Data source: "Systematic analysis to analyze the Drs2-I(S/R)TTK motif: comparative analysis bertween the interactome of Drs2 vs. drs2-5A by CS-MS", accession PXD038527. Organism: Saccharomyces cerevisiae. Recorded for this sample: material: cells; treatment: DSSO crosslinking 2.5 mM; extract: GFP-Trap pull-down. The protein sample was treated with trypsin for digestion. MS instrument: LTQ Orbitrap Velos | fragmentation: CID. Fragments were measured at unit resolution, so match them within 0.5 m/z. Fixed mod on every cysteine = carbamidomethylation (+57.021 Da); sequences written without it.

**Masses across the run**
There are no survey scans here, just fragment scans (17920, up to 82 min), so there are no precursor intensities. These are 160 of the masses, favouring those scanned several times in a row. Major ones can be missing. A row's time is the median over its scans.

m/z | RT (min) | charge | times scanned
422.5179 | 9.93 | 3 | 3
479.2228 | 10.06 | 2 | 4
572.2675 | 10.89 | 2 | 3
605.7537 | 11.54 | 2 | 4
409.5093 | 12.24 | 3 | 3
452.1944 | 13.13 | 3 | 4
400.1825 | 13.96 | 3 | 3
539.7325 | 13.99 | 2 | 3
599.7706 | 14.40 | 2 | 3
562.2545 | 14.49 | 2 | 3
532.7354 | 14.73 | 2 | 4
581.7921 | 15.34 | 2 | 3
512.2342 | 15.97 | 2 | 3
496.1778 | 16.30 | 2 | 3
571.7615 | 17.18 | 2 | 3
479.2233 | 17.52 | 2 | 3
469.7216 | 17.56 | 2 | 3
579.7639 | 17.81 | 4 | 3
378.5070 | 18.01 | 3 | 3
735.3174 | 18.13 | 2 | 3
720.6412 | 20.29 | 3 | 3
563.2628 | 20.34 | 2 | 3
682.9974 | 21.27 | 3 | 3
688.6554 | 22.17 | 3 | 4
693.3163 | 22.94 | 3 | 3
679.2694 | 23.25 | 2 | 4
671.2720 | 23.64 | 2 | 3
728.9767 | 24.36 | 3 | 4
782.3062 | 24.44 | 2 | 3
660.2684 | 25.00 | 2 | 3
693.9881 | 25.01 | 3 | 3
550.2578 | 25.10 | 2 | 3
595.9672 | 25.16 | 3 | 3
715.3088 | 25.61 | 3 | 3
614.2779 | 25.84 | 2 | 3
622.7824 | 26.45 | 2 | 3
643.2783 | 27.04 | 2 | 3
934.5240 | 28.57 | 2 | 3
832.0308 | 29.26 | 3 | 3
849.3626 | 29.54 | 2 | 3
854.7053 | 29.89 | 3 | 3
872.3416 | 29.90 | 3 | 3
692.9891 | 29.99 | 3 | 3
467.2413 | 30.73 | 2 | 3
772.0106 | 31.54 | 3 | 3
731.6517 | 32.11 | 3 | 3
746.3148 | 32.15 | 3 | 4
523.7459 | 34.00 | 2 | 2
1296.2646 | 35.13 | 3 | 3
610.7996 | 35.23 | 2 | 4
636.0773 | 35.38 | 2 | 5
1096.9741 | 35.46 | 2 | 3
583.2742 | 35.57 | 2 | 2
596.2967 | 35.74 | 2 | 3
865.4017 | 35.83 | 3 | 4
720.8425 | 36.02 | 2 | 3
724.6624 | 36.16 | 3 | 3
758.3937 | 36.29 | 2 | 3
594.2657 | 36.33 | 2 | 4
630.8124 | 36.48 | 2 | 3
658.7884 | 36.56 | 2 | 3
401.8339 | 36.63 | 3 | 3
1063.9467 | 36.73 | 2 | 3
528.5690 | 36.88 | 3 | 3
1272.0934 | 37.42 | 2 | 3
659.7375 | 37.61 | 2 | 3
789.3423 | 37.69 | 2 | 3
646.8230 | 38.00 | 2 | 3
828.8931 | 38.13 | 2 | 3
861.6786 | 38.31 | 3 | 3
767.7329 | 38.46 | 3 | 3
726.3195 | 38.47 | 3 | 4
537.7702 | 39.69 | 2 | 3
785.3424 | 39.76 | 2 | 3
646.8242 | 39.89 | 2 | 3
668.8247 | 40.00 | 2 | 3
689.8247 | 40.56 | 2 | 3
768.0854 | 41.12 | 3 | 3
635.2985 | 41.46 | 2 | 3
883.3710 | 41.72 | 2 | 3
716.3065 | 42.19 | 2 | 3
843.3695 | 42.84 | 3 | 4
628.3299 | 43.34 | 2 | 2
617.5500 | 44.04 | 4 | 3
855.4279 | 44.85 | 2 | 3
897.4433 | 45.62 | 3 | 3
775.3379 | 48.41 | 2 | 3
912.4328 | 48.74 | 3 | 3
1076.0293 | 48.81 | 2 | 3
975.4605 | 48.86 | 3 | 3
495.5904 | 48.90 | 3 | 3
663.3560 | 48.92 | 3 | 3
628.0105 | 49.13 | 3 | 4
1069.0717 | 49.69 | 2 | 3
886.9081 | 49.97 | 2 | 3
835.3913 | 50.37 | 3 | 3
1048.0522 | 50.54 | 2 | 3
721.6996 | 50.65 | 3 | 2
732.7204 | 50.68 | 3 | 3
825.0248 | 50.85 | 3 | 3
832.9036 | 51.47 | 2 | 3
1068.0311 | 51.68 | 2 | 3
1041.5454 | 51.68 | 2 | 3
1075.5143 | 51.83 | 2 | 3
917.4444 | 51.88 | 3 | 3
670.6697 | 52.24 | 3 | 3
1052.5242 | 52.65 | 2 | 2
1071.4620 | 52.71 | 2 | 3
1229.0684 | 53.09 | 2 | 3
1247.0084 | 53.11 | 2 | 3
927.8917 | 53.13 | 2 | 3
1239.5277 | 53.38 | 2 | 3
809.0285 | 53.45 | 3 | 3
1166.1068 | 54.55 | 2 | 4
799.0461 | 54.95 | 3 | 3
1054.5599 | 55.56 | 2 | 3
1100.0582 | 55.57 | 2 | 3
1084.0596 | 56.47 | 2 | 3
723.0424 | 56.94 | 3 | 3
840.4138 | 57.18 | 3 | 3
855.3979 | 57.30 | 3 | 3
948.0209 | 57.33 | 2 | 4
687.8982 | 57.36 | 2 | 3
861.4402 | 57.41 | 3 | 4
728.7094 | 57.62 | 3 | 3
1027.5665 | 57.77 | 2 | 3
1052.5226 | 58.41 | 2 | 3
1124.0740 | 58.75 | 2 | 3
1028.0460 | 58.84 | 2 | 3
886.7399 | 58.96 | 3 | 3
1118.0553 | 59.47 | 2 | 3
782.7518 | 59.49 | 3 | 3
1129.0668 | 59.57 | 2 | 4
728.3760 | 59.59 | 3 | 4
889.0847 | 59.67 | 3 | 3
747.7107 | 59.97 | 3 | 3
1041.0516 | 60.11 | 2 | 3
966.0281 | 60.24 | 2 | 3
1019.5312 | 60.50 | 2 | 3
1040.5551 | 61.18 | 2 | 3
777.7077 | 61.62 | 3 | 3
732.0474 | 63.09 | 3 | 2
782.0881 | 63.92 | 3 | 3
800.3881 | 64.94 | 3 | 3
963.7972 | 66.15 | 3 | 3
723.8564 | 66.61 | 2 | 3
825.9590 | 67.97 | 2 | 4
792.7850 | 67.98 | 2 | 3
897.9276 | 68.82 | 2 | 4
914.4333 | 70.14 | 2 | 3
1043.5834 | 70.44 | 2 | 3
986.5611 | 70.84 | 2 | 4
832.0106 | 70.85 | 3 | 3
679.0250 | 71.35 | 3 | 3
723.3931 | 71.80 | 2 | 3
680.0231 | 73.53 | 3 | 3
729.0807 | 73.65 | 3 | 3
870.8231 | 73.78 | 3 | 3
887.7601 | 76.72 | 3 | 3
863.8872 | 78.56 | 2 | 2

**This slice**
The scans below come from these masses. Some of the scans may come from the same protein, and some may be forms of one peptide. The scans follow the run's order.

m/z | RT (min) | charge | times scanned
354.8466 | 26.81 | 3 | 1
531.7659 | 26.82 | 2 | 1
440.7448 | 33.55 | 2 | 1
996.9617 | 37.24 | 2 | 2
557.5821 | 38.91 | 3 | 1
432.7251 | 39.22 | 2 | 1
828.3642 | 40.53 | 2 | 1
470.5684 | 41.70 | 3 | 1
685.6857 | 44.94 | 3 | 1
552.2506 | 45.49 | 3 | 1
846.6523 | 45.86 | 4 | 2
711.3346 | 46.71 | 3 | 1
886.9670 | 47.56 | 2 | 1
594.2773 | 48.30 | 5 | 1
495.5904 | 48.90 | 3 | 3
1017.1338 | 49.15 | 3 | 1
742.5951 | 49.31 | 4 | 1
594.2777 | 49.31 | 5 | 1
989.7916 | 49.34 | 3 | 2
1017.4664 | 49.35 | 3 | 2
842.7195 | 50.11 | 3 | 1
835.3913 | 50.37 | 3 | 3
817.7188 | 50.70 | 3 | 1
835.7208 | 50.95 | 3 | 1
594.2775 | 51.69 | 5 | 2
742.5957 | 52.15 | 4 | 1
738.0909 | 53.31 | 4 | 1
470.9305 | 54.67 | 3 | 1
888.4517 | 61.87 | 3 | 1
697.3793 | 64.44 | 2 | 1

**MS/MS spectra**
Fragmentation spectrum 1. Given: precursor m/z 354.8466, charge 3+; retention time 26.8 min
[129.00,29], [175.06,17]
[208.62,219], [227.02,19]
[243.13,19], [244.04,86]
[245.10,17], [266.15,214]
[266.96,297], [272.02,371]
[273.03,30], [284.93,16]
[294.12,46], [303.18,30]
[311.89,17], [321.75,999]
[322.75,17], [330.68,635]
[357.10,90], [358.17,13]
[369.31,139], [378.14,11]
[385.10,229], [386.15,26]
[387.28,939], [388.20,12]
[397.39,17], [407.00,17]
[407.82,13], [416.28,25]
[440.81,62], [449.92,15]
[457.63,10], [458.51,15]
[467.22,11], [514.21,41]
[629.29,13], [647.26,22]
ID: ECIEDIKR
Confidence: secure, 99%
Assigned peaks:
ion	m/z
y5-H2O++	321.75
y6++	387.28
y5++	330.68
b2-H2O	272.02
b4++	266.96
b3-H2O	385.10
y3++	208.62
y4++	266.15
y2	303.18
b3-H2O isotope	386.15
y3	416.28
b5	647.26

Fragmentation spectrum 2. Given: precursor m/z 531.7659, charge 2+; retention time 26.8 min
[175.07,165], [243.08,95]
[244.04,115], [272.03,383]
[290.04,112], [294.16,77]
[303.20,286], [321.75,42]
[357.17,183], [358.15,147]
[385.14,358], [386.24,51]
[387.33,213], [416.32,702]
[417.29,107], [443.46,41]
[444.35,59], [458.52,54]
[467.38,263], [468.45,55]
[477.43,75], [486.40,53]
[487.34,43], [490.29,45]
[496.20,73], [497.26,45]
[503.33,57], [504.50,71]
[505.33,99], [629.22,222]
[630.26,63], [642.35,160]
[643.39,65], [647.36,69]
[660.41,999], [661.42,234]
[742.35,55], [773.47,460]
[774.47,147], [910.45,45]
The same neutral mass as scan 1, at another charge and at about the same time. Shared peaks include scan 1's b5, y2, y3 and y6++.
ID: ECIEDIKR
Confidence: secure, 99%
Assigned peaks:
ion	m/z
y5	660.41
y3	416.32
y6	773.47
b2-H2O	272.03
b3-H2O	385.14
y2	303.20
y7++	467.38
y5 isotope	661.42
b5-H2O	629.22
y6++	387.33
y1	175.07
y5-H2O	642.35
y6 isotope	774.47
b2	290.04
y3 isotope	417.29
b5	647.36
b6-H2O	742.35
b3-H2O isotope	386.24
y5-H2O++	321.75

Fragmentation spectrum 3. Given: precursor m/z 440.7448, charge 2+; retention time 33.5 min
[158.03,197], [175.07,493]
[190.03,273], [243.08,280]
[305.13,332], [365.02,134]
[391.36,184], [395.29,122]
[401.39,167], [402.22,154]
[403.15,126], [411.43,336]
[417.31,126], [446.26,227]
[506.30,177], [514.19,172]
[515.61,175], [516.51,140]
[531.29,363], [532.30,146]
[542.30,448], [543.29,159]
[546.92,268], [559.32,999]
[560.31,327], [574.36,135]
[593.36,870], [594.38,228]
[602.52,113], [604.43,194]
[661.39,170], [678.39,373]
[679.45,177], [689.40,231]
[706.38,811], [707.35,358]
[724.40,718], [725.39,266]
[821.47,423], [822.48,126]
ID: RMSAIFR
Confidence: secure, 99%
Assigned peaks:
ion	m/z
b5	559.32
y5	593.36
b6	706.38
y6	724.40
y1	175.07
b5-NH3	542.30
b6 isotope	707.35
y2-NH3	305.13
b5 isotope	560.31
y6 isotope	725.39
b6-NH3	689.40
y5 isotope	594.38
b4	446.26
y1-NH3	158.03
y4	506.30
b5-NH3 isotope	543.29
y3-H2O	417.31

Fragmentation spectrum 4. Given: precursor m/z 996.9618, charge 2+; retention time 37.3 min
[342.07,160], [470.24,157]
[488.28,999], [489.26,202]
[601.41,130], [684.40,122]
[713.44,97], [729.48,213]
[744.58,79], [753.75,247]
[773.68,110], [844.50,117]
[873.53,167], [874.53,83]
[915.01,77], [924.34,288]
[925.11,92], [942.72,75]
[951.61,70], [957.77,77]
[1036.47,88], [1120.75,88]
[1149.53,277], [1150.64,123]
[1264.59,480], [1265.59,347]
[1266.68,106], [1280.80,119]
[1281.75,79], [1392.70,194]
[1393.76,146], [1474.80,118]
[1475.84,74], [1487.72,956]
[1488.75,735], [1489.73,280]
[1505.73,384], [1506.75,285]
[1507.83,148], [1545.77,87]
ID: SCSIAGHCYIDKIPEDK
Confidence: secure, 99%
Assigned peaks:
ion	m/z
y4	488.28
b13-H2O	1487.72
b13-H2O isotope	1488.75
b11	1264.59
b13	1505.73
b11 isotope	1265.59
b13 isotope	1506.75
b10	1149.53
y6	729.48
y4 isotope	489.26
b12	1392.70
y15++ or b8	873.53
y4-H2O or y8-H2O++	470.24
b12 isotope	1393.76
y5	601.41
b10 isotope	1150.64
y10	1280.80
y12	1474.80
y7	844.50
y13++	773.68
b7	713.44
b9	1036.47
y9	1120.75
y13	1545.77
b13-H2O++	744.58
y10 isotope	1281.75
y8	957.77
b16-H2O++	915.01
y12 isotope	1475.84

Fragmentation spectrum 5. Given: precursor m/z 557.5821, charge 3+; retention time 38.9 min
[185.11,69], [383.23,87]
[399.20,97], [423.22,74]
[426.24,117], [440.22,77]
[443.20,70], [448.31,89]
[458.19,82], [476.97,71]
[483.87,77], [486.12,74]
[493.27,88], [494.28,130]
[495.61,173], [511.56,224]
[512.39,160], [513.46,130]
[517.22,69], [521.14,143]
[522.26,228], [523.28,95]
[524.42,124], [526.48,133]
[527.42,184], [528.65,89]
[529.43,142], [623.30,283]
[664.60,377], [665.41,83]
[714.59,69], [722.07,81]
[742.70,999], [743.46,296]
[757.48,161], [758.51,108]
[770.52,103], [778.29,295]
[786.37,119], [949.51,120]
ID: LDDEANQYVEATM[Oxidation]R
Confidence: probable, 90%
Assigned peaks:
ion	m/z
y11++	664.60
y5	623.30
y4	494.28
b8	949.51
b7	786.37
y13-H2O++	770.52
y12++	722.07
y3	423.22
y7++	443.20

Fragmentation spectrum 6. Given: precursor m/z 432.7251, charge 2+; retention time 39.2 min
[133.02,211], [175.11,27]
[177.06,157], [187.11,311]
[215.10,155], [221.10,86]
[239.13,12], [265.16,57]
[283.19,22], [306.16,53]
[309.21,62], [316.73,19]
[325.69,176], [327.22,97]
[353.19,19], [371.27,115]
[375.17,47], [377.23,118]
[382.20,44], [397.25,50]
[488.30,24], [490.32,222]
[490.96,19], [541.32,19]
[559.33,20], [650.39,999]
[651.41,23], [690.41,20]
ID: TLCLAMR
Confidence: secure, 99%
Assigned peaks:
ion	m/z
y5	650.39
a2	187.11
y4	490.32
y5++	325.69
b2	215.10
y3	377.23
y2	306.16
b3	375.17
y6++	382.20
y1	175.11
b4	488.30
y5 isotope	651.41
b5	559.33
b6	690.41
b5-H2O	541.32

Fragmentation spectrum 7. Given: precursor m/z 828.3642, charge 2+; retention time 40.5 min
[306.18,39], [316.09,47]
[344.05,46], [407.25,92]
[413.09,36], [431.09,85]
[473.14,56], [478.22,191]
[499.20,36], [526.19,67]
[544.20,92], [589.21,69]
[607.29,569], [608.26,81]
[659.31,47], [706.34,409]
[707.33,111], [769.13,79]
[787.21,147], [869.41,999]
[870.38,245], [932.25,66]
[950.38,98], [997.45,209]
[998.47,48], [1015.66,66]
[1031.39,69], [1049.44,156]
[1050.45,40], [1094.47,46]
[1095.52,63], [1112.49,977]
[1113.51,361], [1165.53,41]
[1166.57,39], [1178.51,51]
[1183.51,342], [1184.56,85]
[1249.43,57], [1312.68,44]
ID: LDDEAN[Deamidated]QYVEATMR
Confidence: secure, 98%
Assigned peaks:
ion	m/z
y7	869.41
y9	1112.49
y5	607.29
y6	706.34
y9 isotope	1113.51
y10	1183.51
y7 isotope	870.38
y8	997.45
y4	478.22
b9	1049.44
b7	787.21
y6 isotope	707.33
b8	950.38
b5	544.20
y3	407.25
y10 isotope	1184.56
y5 isotope	608.26
b9-H2O	1031.39
y5-H2O	589.21
b5-H2O	526.19
b8-H2O	932.25
y9-NH3	1095.52
b11	1249.43
b4	473.14
b10	1178.51
y8 isotope	998.47
a3	316.09
b6	659.31
b3	344.05
y9-H2O	1094.47
y11	1312.68
y10-H2O	1165.53
b9 isotope	1050.45
y2	306.18
y8++	499.20

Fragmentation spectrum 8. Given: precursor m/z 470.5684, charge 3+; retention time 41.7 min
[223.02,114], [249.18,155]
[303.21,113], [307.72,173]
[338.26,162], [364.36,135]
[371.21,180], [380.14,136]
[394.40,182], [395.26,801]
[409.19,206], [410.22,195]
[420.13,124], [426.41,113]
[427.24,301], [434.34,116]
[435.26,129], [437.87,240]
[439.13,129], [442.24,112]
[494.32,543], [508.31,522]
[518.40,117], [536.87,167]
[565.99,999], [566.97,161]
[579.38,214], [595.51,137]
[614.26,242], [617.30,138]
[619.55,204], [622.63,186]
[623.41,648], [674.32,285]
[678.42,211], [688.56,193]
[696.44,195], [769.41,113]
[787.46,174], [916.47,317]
ID: TATVEDGIEVGYR
Confidence: secure, 99%
Assigned peaks:
ion	m/z
y3	395.26
y5	623.41
y4	494.32
b10++	508.31
b9	916.47
b7	674.32
y11++	619.55
b8++	394.40
b8	787.46
b11++	536.87
y2	338.26
b6	617.30
b8-H2O	769.41

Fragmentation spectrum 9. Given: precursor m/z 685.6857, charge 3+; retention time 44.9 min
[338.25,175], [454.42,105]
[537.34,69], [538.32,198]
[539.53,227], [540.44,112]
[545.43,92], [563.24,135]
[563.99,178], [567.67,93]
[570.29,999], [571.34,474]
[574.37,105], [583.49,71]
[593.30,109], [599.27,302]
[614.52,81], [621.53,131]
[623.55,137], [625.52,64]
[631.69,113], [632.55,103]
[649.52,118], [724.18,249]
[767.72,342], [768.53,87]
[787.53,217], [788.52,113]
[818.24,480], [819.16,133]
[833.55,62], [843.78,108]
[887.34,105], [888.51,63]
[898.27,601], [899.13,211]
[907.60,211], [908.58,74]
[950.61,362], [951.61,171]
ID: FLCTSAIQQVPHVSPTNR
Confidence: secure, 99%
Assigned peaks:
ion	m/z
y16++	898.27
y15++	818.24
y14++	767.72
y16+++	599.27
y13++	724.18
y8	907.60
y11++	631.69
y5	574.37
y8++	454.42
y10++	567.67
b11-H2O++	614.52
y8 isotope	908.58
b15++	833.55

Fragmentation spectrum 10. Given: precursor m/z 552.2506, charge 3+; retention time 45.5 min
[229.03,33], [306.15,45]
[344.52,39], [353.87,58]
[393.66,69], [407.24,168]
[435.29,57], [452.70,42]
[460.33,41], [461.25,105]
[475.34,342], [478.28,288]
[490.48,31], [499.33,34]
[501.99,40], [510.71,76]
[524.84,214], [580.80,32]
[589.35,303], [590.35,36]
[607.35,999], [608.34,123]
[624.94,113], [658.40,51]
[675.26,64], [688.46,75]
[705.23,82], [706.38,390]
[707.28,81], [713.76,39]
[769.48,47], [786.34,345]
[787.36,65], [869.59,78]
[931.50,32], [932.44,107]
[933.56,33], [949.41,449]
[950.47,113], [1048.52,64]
Against scan 7, the neutral mass is about 0.98 Da lighter. Shared peaks include scan 7's y2, y3, y4, y5, y6, y7 and y8++.
ID: LDDEANQYVEATMR
Confidence: secure, 99%
Assigned peaks:
ion	m/z
y5	607.35
b8	949.41
y6	706.38
b7	786.34
b8++	475.34
b10++	589.35
y4	478.28
b9++	524.84
y3	407.24
y5 isotope	608.34
b11++	624.94
b8 isotope	950.47
b8-NH3	932.44
y4-NH3	461.25
y12-H2O++ or y12-NH3++	705.23
y6 isotope	707.28
y7	869.59
y6-H2O	688.46
b7++	393.66
b7 isotope	787.36
b9	1048.52
b12++	675.26
y6++	353.87
y7++	435.29
b6	658.40
y2	306.15
y4-H2O	460.33
y12++	713.76
y8++	499.33
b2	229.03
b8-NH3 isotope	933.56
b8-H2O	931.50

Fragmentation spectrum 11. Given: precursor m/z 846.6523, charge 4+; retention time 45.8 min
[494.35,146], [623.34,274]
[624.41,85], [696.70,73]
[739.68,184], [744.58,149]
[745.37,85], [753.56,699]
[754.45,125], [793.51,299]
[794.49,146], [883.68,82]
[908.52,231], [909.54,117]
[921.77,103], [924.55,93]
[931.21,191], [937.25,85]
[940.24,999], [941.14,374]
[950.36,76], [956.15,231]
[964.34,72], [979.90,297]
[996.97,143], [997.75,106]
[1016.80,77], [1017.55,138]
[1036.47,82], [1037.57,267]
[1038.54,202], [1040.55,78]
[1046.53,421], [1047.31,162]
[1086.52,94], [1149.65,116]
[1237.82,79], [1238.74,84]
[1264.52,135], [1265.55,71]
Relative to scan 4, the neutral mass is about 1390.67 Da heavier. The peaks in common include scan 4's b9, b10 and b11.
ID: SCSIAGHCYIDKIPEDKTATVEDGIEVGYR
Confidence: secure, 99%
Assigned peaks:
ion	m/z
y17++	940.24
b13++	753.56
y28+++	1046.53
y7	793.51
y5	623.34
y9	1037.57
y25+++	956.15
y8	908.52
y4	494.35
y7 isotope	794.49
y27+++	1017.55
b11	1264.52
y8 isotope	909.54
b10	1149.65
y5 isotope	624.41
b22++	1238.74
b9	1036.47
y11	1237.82
b26+++	964.34
b11 isotope	1265.55

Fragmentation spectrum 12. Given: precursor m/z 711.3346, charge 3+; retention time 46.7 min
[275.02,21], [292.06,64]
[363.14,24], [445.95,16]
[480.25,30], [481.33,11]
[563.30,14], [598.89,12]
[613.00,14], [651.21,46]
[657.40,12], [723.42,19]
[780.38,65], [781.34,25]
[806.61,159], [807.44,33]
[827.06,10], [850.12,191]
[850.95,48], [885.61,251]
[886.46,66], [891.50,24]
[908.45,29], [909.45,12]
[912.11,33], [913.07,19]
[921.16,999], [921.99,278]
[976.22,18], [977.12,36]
ID: YQAASPDEGALVQGGADLGYK plus a sodium ion in place of a proton (+21.982 Da), site not determined
Confidence: uncertain, 40%
Close rivals: something unlisted (uncertain, 60%)
Assigned peaks:
ion	m/z
y19++	921.16
y18++	885.61
y17++	850.12
y16++	806.61
y8	780.38
y4	480.25
y9	908.45
y8 isotope	781.34
b3	363.14
y9-NH3	891.50
b2-NH3	275.02
y9 isotope	909.45
y4 isotope	481.33

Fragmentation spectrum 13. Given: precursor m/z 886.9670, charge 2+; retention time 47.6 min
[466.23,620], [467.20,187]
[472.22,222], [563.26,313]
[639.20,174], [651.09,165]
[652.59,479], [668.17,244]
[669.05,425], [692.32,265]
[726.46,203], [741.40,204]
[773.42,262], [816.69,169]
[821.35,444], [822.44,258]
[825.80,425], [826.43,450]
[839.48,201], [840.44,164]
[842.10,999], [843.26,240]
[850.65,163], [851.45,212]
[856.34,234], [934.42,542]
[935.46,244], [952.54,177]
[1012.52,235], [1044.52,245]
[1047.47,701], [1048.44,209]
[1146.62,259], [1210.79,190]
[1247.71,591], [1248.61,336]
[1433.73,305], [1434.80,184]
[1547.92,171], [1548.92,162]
ID: KPNSVTVLLEETGEEK
Confidence: secure, 99%
Assigned peaks:
ion	m/z
y9	1047.47
y11	1247.71
y8	934.42
y7	821.35
y11 isotope	1248.61
y5	563.26
y13	1433.73
y6	692.32
y10	1146.62
y8 isotope	935.46
y9 isotope	1048.44
b7	726.46
b8	839.48
b11	1210.79
y13 isotope	1434.80
b9	952.54
y14	1547.92
y14 isotope	1548.92

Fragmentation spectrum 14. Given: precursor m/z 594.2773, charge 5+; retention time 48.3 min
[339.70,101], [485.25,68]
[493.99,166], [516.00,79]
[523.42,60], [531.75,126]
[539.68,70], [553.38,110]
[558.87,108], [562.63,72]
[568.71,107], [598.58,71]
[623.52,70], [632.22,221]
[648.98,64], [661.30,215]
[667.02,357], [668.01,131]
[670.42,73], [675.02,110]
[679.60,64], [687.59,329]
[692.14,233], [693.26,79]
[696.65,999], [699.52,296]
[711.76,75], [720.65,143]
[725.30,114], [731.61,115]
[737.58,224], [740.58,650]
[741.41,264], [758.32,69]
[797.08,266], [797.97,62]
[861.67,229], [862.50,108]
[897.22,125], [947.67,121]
ID: ANSDKELNN[Deamidated]STAEIFSEAHDDFVEKR
Confidence: uncertain, 40%
Close rivals: ANSDKELN[Deamidated]NSTAEIFSEAHDDFVEKR (outside chance, 35%); AN[Deamidated]SDKELNNSTAEIFSEAHDDFVEKR (outside chance, 10%); something unlisted (outside chance, 15%)
Too few site-determining ions to place the modification firmly.
Assigned peaks under the best match:
ion	m/z
y12++	740.58
y11++	667.02
b19+++	687.59
y18+++	699.52
y13++	797.08
y14++	861.67
y19+++	737.58
y16+++	632.22
y17+++ or y5-NH3	661.30
y13+++	531.75
y15++	897.22
y16++	947.67
y9++	558.87
y5++	339.70
y15+++	598.58
y10++	623.52
b7	758.32
y8++	523.42

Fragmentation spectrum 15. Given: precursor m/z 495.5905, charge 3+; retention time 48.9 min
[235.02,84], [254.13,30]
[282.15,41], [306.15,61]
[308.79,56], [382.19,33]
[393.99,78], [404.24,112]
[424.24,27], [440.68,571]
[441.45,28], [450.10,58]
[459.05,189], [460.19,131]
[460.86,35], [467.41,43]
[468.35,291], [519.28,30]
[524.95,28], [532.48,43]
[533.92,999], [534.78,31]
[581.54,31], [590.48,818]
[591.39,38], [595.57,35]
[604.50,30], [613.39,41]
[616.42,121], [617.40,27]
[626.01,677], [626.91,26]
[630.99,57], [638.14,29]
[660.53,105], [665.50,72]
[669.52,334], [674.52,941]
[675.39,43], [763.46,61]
ID: M[Oxidation]SAIFRFPDGSIK
Confidence: secure, 99%
Assigned peaks:
ion	m/z
y9++	533.92
y10++	590.48
y11++	626.01
y12++	669.52
y6	616.42
y4	404.24
y12-H2O++	660.53
b2	235.02
b3	306.15
y7	763.46
y6++	308.79
b11++	613.39
y7++	382.19
y5	519.28
y6 isotope	617.40

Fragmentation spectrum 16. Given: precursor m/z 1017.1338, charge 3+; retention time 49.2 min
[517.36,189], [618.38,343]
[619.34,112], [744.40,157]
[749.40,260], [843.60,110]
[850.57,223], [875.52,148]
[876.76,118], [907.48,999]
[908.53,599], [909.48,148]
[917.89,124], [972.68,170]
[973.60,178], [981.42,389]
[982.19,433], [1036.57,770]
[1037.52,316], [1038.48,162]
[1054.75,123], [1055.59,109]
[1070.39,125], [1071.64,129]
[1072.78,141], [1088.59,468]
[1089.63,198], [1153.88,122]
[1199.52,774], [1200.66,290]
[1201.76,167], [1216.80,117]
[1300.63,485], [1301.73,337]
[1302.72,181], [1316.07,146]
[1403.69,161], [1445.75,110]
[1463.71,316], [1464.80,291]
ID: NMN[Deamidated]GKVVSEQPNSSLYTYEGTMTLNDR
Confidence: uncertain, 55%
Close rivals: N[Deamidated]MNGKVVSEQPNSSLYTYEGTMTLNDR (outside chance, 25%); something unlisted (outside chance, 20%)
Too few site-determining ions to place the modification firmly.
Assigned peaks under the best match:
ion	m/z
y8	907.48
y10	1199.52
y9	1036.57
y8 isotope	908.53
y11	1300.63
b10	1088.59
y17++	981.42
y5	618.38
y11 isotope	1301.73
y9 isotope	1037.52
y12	1463.71
y12 isotope	1464.80
y10 isotope	1200.66
y6	749.40
y7	850.57
b10 isotope	1089.63
y4	517.36
y17-H2O++	972.68
b7	744.40
b16++	875.52
y20++	1153.88
b22++	1216.80
y5 isotope	619.34
y12-H2O or a14	1445.75

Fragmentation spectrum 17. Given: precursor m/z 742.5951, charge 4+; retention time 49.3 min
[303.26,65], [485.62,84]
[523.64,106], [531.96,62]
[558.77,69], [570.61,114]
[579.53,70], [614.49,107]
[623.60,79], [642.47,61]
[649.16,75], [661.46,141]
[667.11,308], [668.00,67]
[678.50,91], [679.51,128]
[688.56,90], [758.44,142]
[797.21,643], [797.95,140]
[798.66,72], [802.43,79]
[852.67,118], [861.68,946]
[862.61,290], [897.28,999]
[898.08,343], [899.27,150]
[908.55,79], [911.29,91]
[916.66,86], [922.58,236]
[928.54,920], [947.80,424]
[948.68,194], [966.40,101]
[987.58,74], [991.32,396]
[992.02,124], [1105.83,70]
ID: ANSDKELNN[Deamidated]STAEIFSEAHDDFVEKR
Confidence: outside chance, 30%
Close rivals: ANSDKELN[Deamidated]NSTAEIFSEAHDDFVEKR (outside chance, 20%); AN[Deamidated]SDKELNNSTAEIFSEAHDDFVEKR (outside chance, 5%); something unlisted (uncertain, 45%)
Too few site-determining ions to place the modification firmly.
Assigned peaks under the best match:
ion	m/z
y15++	897.28
y14++	861.68
y24+++	928.54
y13++	797.21
y16++	947.80
y17++	991.32
y11++	667.11
b7	758.44
y5-NH3 or y17+++	661.46
b13-H2O++	679.51
y8++	523.64
y25+++	966.40
y5	678.50
b13++	688.56
y7	908.55
b9	987.58
y19++	1105.83
y9++	558.77
y2	303.26
y13+++	531.96

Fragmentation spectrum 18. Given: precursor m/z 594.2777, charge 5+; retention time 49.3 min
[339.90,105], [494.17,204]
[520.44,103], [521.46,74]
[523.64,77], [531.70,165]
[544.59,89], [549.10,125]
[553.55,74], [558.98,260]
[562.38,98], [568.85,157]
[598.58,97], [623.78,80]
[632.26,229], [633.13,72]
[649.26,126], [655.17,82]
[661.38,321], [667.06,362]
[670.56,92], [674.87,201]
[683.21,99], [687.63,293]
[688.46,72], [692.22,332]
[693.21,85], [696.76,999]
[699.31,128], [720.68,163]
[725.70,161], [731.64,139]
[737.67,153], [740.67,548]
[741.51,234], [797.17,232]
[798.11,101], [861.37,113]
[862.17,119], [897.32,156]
ID: AN[Deamidated]SDKELNNSTAEIFSEAHDDFVEKR
Confidence: outside chance, 25%
Close rivals: ANSDKELNN[Deamidated]STAEIFSEAHDDFVEKR (outside chance, 20%); ANSDKELN[Deamidated]NSTAEIFSEAHDDFVEKR (outside chance, 15%); something unlisted (uncertain, 40%)
Too few site-determining ions to place the modification firmly.
Assigned peaks under the best match:
ion	m/z
y12++	740.67
y11++	667.06
y17+++ or y5-NH3	661.38
y9++	558.98
y13++	797.17
y16+++	632.26
y15++	897.32
y18+++	699.31
b16++	862.17
y14++	861.37
y5++	339.90
y15+++	598.58
b12++ or y10++	623.78
y8++	523.64

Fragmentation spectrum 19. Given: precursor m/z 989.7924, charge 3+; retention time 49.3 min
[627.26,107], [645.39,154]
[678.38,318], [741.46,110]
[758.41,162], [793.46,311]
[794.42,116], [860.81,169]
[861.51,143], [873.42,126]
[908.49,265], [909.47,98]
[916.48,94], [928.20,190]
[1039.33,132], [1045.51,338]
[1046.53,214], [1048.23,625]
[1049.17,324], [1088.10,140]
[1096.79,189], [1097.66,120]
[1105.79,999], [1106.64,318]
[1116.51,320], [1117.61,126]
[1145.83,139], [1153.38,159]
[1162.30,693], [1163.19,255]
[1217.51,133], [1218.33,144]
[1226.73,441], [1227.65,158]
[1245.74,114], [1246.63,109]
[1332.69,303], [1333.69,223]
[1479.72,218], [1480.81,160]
ID: ANSDKELN[Deamidated]NSTAEIFSEAHDDFVEKR
Confidence: probable, 90%
Assigned peaks:
ion	m/z
y19++	1105.79
y20++	1162.30
y18++	1048.23
y21++	1226.73
y8	1045.51
y9	1116.51
y5	678.38
y6	793.46
y11	1332.69
y7	908.49
y11 isotope	1333.69
y12	1479.72
y24+++	928.20
b7	758.41
y12 isotope	1480.81
b6	645.39
y14++	861.51
b20++	1088.10
b21++	1145.83
y9 isotope	1117.61
b8	873.42
y6 isotope	794.42
y10	1245.74
b7-NH3	741.46
b6-H2O	627.26
y7 isotope	909.47

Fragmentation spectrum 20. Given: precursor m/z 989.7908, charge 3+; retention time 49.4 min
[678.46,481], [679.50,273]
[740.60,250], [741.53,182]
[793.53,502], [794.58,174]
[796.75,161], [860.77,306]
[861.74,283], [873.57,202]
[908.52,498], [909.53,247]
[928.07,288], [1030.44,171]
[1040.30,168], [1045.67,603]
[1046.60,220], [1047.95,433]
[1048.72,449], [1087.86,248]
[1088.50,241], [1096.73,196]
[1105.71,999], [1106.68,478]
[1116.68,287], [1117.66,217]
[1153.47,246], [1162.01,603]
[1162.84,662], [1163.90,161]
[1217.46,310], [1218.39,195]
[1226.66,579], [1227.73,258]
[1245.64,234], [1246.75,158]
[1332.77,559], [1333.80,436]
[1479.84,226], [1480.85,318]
The same precursor as scan 19 and at about the same time. Recurring here: that scan's y9, y10, y11, y12, y18++, y19++, y20++ and y21++.
ID: ANSDKELN[Deamidated]NSTAEIFSEAHDDFVEKR
Confidence: probable, 90%
Close rivals: ANSDKELNN[Deamidated]STAEIFSEAHDDFVEKR (outside chance, 5%)
Too few site-determining ions to place the modification firmly.
Assigned peaks under the best match:
ion	m/z
y19++	1105.71
y8	1045.67
y20++	1162.01
y21++	1226.66
y11	1332.77
y6	793.53
y7	908.52
y5	678.46
y11 isotope	1333.80
y18++	1047.95
y9	1116.68
y5 isotope	679.50
y12++ or b7-H2O	740.60
y7 isotope	909.53
y10	1245.64
y12	1479.84
y9 isotope	1117.66
b8	873.57
y19-H2O++	1096.73
y6 isotope	794.58
b19++	1030.44

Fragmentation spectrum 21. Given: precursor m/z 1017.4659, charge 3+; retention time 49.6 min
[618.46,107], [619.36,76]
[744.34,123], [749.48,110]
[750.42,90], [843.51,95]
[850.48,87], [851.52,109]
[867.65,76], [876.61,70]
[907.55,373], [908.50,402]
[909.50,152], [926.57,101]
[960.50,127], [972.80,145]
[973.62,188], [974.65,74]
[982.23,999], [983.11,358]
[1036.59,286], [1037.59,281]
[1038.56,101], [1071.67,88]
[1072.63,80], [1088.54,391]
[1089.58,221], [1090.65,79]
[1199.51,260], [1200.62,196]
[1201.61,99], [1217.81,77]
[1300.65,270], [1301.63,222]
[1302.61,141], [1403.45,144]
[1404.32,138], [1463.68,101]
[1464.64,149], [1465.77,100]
ID: NMN[Deamidated]GKVVSEQPNSSLYTYEGTMTLNDR as its M+1 isotope
Confidence: favoured, 65%
Close rivals: N[Deamidated]MNGKVVSEQPNSSLYTYEGTMTLNDR as its M+1 isotope (outside chance, 20%); something unlisted (outside chance, 15%)
Assigned peaks under the best match:
ion	m/z
b10	1088.54
y8	907.55
y9	1036.59
y11	1300.65
y10	1199.51
y11 isotope	1301.63
b10 isotope	1089.58
y10 isotope	1200.62
b9	960.50
b7	744.34
y6	749.48
y5	618.46
y12	1463.68
y7	850.48

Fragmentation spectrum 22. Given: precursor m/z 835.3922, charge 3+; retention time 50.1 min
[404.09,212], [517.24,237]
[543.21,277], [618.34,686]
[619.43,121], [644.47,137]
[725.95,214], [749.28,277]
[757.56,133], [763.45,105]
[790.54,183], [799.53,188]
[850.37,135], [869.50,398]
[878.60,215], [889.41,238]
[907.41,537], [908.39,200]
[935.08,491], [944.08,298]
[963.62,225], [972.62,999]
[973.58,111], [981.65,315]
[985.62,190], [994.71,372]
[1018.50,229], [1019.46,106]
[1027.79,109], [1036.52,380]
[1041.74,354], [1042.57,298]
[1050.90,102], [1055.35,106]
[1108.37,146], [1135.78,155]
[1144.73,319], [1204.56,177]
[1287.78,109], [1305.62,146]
ID: VVSEQPNSSLYTYEGTMTLNDR
Confidence: secure, 99%
Assigned peaks:
ion	m/z
y17-H2O++	972.62
y5	618.34
y8	907.41
b17-H2O++	935.08
b16-H2O++	869.50
y9	1036.52
b18++	994.71
b10 or b19-H2O++	1041.74
y20-H2O++	1144.73
y17++	981.65
b17++	944.08
y6	749.28
b5	543.21
y8-H2O	889.41
y4	517.24
y9-H2O	1018.50
b16++	878.60
b13-H2O++	725.95
y3	404.09
y8 isotope	908.39
b18-H2O++	985.62
b14++	799.53
b14-H2O++	790.54
b11	1204.56
b20++	1108.37
b12	1305.62
b12-H2O++	644.47
y7	850.37
y5 isotope	619.43
y9-H2O isotope	1019.46
b19++	1050.90

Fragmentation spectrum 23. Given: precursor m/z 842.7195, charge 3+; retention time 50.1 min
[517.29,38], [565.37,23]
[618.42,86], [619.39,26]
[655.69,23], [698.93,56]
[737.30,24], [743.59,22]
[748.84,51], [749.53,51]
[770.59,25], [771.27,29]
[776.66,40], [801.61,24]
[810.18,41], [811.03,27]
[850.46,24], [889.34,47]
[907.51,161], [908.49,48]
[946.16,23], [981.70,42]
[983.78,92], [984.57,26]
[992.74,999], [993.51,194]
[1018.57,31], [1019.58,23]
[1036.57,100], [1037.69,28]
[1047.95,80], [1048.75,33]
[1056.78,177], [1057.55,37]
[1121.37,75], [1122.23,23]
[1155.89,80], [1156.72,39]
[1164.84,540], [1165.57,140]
ID: VVSEQPNSSLYTYEGTMTLNDR with a sodium ion in place of a proton (+21.982 Da); the site is not settled
Confidence: uncertain, 40%
Close rivals: something unlisted (uncertain, 60%)
Assigned peaks:
ion	m/z
y20++	1164.84
y8	907.51
y9	1036.57
y5	618.42
y20-H2O++ or y20-NH3++	1155.89
y6	749.53
y8 isotope	908.49
y17++	981.70
y4	517.29
y9-H2O	1018.57
y9 isotope	1037.69
y5 isotope	619.39
y7	850.46
b5	565.37

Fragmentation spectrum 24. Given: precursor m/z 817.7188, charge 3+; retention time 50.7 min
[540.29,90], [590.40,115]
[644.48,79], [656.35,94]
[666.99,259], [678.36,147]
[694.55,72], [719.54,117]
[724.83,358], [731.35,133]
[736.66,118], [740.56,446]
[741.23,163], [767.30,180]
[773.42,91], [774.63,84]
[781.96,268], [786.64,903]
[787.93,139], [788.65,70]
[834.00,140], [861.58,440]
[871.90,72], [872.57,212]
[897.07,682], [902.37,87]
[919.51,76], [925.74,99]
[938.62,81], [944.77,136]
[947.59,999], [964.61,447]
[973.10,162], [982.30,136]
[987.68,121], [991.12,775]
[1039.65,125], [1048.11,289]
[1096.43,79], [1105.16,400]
Against scan 19, this peptide measures about 516.22 Da lighter. The peaks in common include that scan's y5, y14++ and y18++.
ID: ELNNSTAEIFSEAHDDFVEKR
Confidence: probable, 90%
Assigned peaks:
ion	m/z
y16++	947.59
y17++	991.12
y15++	897.07
y12++	740.56
y14++	861.58
y19++	1105.16
y18++	1048.11
y11++	666.99
y5	678.36
b5-H2O	540.29
y16-H2O++	938.62

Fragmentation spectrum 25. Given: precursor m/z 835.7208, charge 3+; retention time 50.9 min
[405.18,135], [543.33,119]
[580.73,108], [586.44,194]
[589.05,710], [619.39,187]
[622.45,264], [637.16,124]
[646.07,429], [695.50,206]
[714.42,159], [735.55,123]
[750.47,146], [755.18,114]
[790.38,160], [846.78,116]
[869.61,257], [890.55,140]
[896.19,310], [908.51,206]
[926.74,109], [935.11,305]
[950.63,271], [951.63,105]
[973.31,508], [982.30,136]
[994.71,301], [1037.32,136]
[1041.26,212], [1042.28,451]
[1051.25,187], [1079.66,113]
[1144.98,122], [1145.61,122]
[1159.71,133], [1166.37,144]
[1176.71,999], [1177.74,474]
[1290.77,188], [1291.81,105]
Against scan 22, the neutral mass is about 0.99 Da heavier. Shared peaks include scan 22's b5, b18++ and b19++.
ID: VVSEQPNSSLYTYEGTMTLN[Deamidated]DR
Confidence: probable, 85%
Close rivals: something unlisted (outside chance, 15%)
Assigned peaks:
ion	m/z
b19-H2O++	1042.28
b17-H2O++	935.11
b18++	994.71
b6-H2O	622.45
b16-H2O++	869.61
y8	908.51
y5	619.39
b19++	1051.25
y6	750.47
b21++	1166.37
y8-H2O	890.55
y17++	982.30
y9 or y18-H2O++	1037.32
y3	405.18
b5	543.33

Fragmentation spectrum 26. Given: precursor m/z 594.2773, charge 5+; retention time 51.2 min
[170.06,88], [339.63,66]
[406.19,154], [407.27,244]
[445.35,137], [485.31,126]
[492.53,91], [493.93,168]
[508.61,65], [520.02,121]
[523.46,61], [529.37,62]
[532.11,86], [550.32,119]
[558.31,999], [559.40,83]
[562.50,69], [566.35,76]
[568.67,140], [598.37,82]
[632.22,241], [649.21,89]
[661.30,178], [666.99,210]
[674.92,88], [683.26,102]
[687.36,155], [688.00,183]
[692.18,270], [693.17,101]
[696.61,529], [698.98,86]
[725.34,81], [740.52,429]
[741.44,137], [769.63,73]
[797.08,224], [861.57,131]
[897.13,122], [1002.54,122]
ID: AN[Deamidated]SDKELNNSTAEIFSEAHDDFVEKR
Confidence: uncertain, 40%
Close rivals: ANSDKELNN[Deamidated]STAEIFSEAHDDFVEKR (outside chance, 25%); ANSDKELN[Deamidated]NSTAEIFSEAHDDFVEKR (outside chance, 20%)
Too few site-determining ions to place the modification firmly.
Assigned peaks under the best match:
ion	m/z
y12++	740.52
y16+++	632.22
y13++	797.08
y11++	666.99
y17+++ or y5-NH3	661.30
y14++	861.57
y15++	897.13
b2-NH3	170.06
y15+++	598.37
y5++	339.63
y8++	523.46

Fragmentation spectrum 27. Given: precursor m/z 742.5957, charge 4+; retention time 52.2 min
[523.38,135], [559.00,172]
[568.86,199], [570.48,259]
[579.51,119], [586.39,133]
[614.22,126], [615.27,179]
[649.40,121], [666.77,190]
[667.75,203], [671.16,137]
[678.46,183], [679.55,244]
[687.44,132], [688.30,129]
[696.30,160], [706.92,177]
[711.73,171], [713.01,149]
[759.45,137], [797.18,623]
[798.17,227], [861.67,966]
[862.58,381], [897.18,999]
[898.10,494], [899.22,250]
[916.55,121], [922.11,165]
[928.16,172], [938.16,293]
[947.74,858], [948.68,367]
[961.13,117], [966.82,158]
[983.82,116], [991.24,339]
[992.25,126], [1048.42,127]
ID: AN[Deamidated]SDKELNNSTAEIFSEAHDDFVEKR
Confidence: uncertain, 45%
Close rivals: ANSDKELNN[Deamidated]STAEIFSEAHDDFVEKR (outside chance, 30%); ANSDKELN[Deamidated]NSTAEIFSEAHDDFVEKR (outside chance, 15%)
Too few site-determining ions to place the modification firmly.
Assigned peaks under the best match:
ion	m/z
y15++	897.18
y14++	861.67
y16++	947.74
y13++	797.18
y17++	991.24
y5	678.46
y9++	559.00
b7	759.45
y8++	523.38

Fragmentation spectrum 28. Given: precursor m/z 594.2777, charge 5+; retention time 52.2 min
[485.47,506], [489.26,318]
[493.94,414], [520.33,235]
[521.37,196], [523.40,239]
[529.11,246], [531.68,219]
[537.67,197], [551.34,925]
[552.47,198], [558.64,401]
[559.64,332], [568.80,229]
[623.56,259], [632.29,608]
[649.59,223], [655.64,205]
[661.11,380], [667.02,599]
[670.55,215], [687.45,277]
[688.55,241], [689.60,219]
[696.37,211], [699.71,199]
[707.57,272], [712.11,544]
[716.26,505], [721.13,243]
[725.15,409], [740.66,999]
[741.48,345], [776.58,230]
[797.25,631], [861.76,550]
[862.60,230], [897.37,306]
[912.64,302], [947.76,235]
ID: AN[Deamidated]SDKELNNSTAEIFSEAHDDFVEKR
Confidence: outside chance, 30%
Close rivals: ANSDKELNN[Deamidated]STAEIFSEAHDDFVEKR (outside chance, 20%); ANSDKELN[Deamidated]NSTAEIFSEAHDDFVEKR (outside chance, 15%); something unlisted (outside chance, 35%)
Too few site-determining ions to place the modification firmly.
Assigned peaks under the best match:
ion	m/z
y13++	797.25
y16+++	632.29
y11++	667.02
y14++ or b16++	861.76
y17+++	661.11
y15++	897.37
y10++ or b12++	623.56
y8++	523.40
y16++	947.76
b10++	537.67

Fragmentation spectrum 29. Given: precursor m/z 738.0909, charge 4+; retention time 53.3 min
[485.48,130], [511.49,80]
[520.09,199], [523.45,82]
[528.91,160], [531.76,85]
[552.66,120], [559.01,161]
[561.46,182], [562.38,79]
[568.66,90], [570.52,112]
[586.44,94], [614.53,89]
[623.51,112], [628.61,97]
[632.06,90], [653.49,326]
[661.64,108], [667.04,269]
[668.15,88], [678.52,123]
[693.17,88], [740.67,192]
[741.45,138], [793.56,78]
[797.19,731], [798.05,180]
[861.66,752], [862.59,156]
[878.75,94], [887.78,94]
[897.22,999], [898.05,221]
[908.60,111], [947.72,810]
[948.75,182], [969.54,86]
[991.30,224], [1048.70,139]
ID: AN[Ammonia-loss]SDKELNNSTAEIFSEAHDDFVEKR
Confidence: uncertain, 40%
Close rivals: ANSDKELN[Ammonia-loss]NSTAEIFSEAHDDFVEKR (outside chance, 15%); ANSDKELNN[Ammonia-loss]STAEIFSEAHDDFVEKR (outside chance, 15%); something unlisted (outside chance, 30%)
Too few site-determining ions to place the modification firmly.
Assigned peaks under the best match:
ion	m/z
y15++	897.22
y16++	947.72
y14++	861.66
y13++	797.19
y11++	667.04
y17++	991.30
y12++	740.67
y9++	559.01
b10++	528.91
b9++	485.48
y5	678.52
y10++	623.51
y7	908.60
b9	969.54
y8++	523.45
y6	793.56

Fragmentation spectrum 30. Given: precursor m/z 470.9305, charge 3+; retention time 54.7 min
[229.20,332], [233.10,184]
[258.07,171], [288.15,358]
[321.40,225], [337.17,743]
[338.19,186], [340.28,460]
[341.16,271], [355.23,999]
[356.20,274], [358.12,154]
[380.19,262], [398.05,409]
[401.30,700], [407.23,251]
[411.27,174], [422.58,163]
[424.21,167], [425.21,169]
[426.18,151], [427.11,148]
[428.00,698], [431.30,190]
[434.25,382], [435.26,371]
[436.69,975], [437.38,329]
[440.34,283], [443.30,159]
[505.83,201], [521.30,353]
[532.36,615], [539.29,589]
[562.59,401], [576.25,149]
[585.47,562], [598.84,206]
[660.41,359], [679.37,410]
ID: QIPLSPDQMILR
Confidence: secure, 99%
Assigned peaks:
ion	m/z
y7++	436.69
y3	401.30
y4	532.36
b5	539.29
y10++	585.47
b10++	562.59
b4-H2O	434.25
y5	660.41
y2	288.15
b5-H2O	521.30
b8++	440.34
b9++	505.83
b8-H2O++	431.30

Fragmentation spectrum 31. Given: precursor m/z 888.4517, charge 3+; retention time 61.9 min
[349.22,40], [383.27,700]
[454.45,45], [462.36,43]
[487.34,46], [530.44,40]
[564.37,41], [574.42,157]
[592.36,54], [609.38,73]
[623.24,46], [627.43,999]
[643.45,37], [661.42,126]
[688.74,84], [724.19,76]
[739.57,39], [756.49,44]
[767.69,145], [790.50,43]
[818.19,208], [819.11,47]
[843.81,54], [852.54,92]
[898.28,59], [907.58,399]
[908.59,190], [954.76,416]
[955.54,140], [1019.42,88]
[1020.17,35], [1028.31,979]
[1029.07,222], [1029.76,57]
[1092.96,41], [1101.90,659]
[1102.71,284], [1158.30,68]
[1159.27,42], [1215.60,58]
Relative to scan 9, this peptide measures about 608.30 Da heavier. Shared peaks include that scan's y5, y8, y8++, y13++, y14++, y15++ and y16++.
ID: YANLFFLCTSAIQQVPHVSPTNR
Confidence: secure, 99%
Assigned peaks:
ion	m/z
y18++	1028.31
y19++	1101.90
y17++	954.76
y8	907.58
y15++	818.19
y8 isotope	908.59
y5	574.42
y14++	767.69
b7-NH3	852.54
y18-H2O++ or y18-NH3++	1019.42
y12++	688.74
y13++	724.19
b5	609.38
y20++	1158.30
y16++	898.28
b5-NH3	592.36
y4	487.34
y8++	454.45
b6	756.49
b4	462.36
b3	349.22

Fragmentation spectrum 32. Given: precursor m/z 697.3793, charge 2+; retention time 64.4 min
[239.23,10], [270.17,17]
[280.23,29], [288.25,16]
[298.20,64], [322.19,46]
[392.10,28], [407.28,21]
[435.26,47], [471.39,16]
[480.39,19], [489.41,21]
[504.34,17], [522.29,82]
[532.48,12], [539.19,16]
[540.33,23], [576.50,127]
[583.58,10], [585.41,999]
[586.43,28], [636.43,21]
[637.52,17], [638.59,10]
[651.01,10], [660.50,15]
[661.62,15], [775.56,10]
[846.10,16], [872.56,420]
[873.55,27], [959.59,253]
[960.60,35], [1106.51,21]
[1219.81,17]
Compared with scan 30, this peptide measures about 17.03 Da lighter. Recurring here: that scan's y2 and y10++. Moved by the same mass: that scan's b5 to 522.29.
ID: [Gln->pyro-Glu]-QIPLSPDQMILR
Confidence: secure, 99%
Assigned peaks:
ion	m/z
y10++	585.41
y7	872.56
y8	959.59
y10-H2O++	576.50
b5	522.29
b4	435.26
b3	322.19
y8 isotope	960.60
y7 isotope	873.55
a4	407.28
b10	1106.51
b5-H2O	504.34
y2-H2O	270.17
y2	288.25

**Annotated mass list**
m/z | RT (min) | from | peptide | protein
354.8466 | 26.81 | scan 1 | ECIEDIKR | DRS2
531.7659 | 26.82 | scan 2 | ECIEDIKR | DRS2
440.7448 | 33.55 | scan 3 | RMSAIFR | DRS2
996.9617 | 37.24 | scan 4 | SCSIAGHCYIDKIPEDK | DRS2
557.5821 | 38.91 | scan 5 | LDDEANQYVEATM[Oxidation]R | DRS2
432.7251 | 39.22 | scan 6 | TLCLAMR | DRS2
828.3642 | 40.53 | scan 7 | LDDEAN[Deamidated]QYVEATMR | DRS2
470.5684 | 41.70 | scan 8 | TATVEDGIEVGYR | DRS2
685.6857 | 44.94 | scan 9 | FLCTSAIQQVPHVSPTNR | DRS2
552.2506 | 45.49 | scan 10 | LDDEANQYVEATMR | DRS2
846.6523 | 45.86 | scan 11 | SCSIAGHCYIDKIPEDKTATVEDGIEVGYR | DRS2
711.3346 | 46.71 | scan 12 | YQAASPDEGALVQGGADLGYK plus a sodium ion in place of a proton (+21.982 Da), site not determined (only a guess) | DRS2, if the peptide is right
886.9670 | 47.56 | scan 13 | KPNSVTVLLEETGEEK | DRS2
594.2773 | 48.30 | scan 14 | ANSDKELNN[Deamidated]STAEIFSEAHDDFVEKR (site uncertain) | DRS2
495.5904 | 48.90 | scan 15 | M[Oxidation]SAIFRFPDGSIK | DRS2
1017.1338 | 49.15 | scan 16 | NMN[Deamidated]GKVVSEQPNSSLYTYEGTMTLNDR (site uncertain) | DRS2
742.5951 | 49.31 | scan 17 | ANSDKELNN[Deamidated]STAEIFSEAHDDFVEKR (only a guess) | DRS2, if the peptide is right
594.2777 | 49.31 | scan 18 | AN[Deamidated]SDKELNNSTAEIFSEAHDDFVEKR (only a guess) | DRS2, if the peptide is right
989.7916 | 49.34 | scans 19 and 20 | ANSDKELN[Deamidated]NSTAEIFSEAHDDFVEKR | DRS2
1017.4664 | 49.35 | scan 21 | NMN[Deamidated]GKVVSEQPNSSLYTYEGTMTLNDR as its M+1 isotope (uncertain) | DRS2
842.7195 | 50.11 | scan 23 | VVSEQPNSSLYTYEGTMTLNDR with a sodium ion in place of a proton (+21.982 Da); the site is not settled (only a guess) | DRS2, if the peptide is right
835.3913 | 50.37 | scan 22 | VVSEQPNSSLYTYEGTMTLNDR | DRS2
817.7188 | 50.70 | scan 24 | ELNNSTAEIFSEAHDDFVEKR | DRS2
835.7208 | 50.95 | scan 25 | VVSEQPNSSLYTYEGTMTLN[Deamidated]DR | DRS2
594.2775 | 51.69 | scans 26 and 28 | AN[Deamidated]SDKELNNSTAEIFSEAHDDFVEKR (site uncertain) | DRS2
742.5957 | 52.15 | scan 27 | AN[Deamidated]SDKELNNSTAEIFSEAHDDFVEKR (site uncertain) | DRS2
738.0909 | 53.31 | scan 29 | AN[Ammonia-loss]SDKELNNSTAEIFSEAHDDFVEKR (only a guess) | DRS2, if the peptide is right
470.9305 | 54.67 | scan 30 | QIPLSPDQMILR | DRS2
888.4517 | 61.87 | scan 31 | YANLFFLCTSAIQQVPHVSPTNR | DRS2
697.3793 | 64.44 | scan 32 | [Gln->pyro-Glu]-QIPLSPDQMILR | DRS2

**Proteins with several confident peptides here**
- Scans 1, 2, 3, 4, 5, 6, 7, 8, 9, 10, 11, 13, 14, 15, 16, 19, 20, 21, 22, 24, 25, 26, 27, 30, 31 and 32: 16 peptides of Phospholipid-transporting ATPase DRS2 (DRS2, P39524). These scans cover residues 225-247, 265-298, 365-403, 574-603, 673-688, 704-717, 731-744 and 756-762 of its 1355 residues. Scans 12, 17, 18, 23, 28 and 29 may belong here too.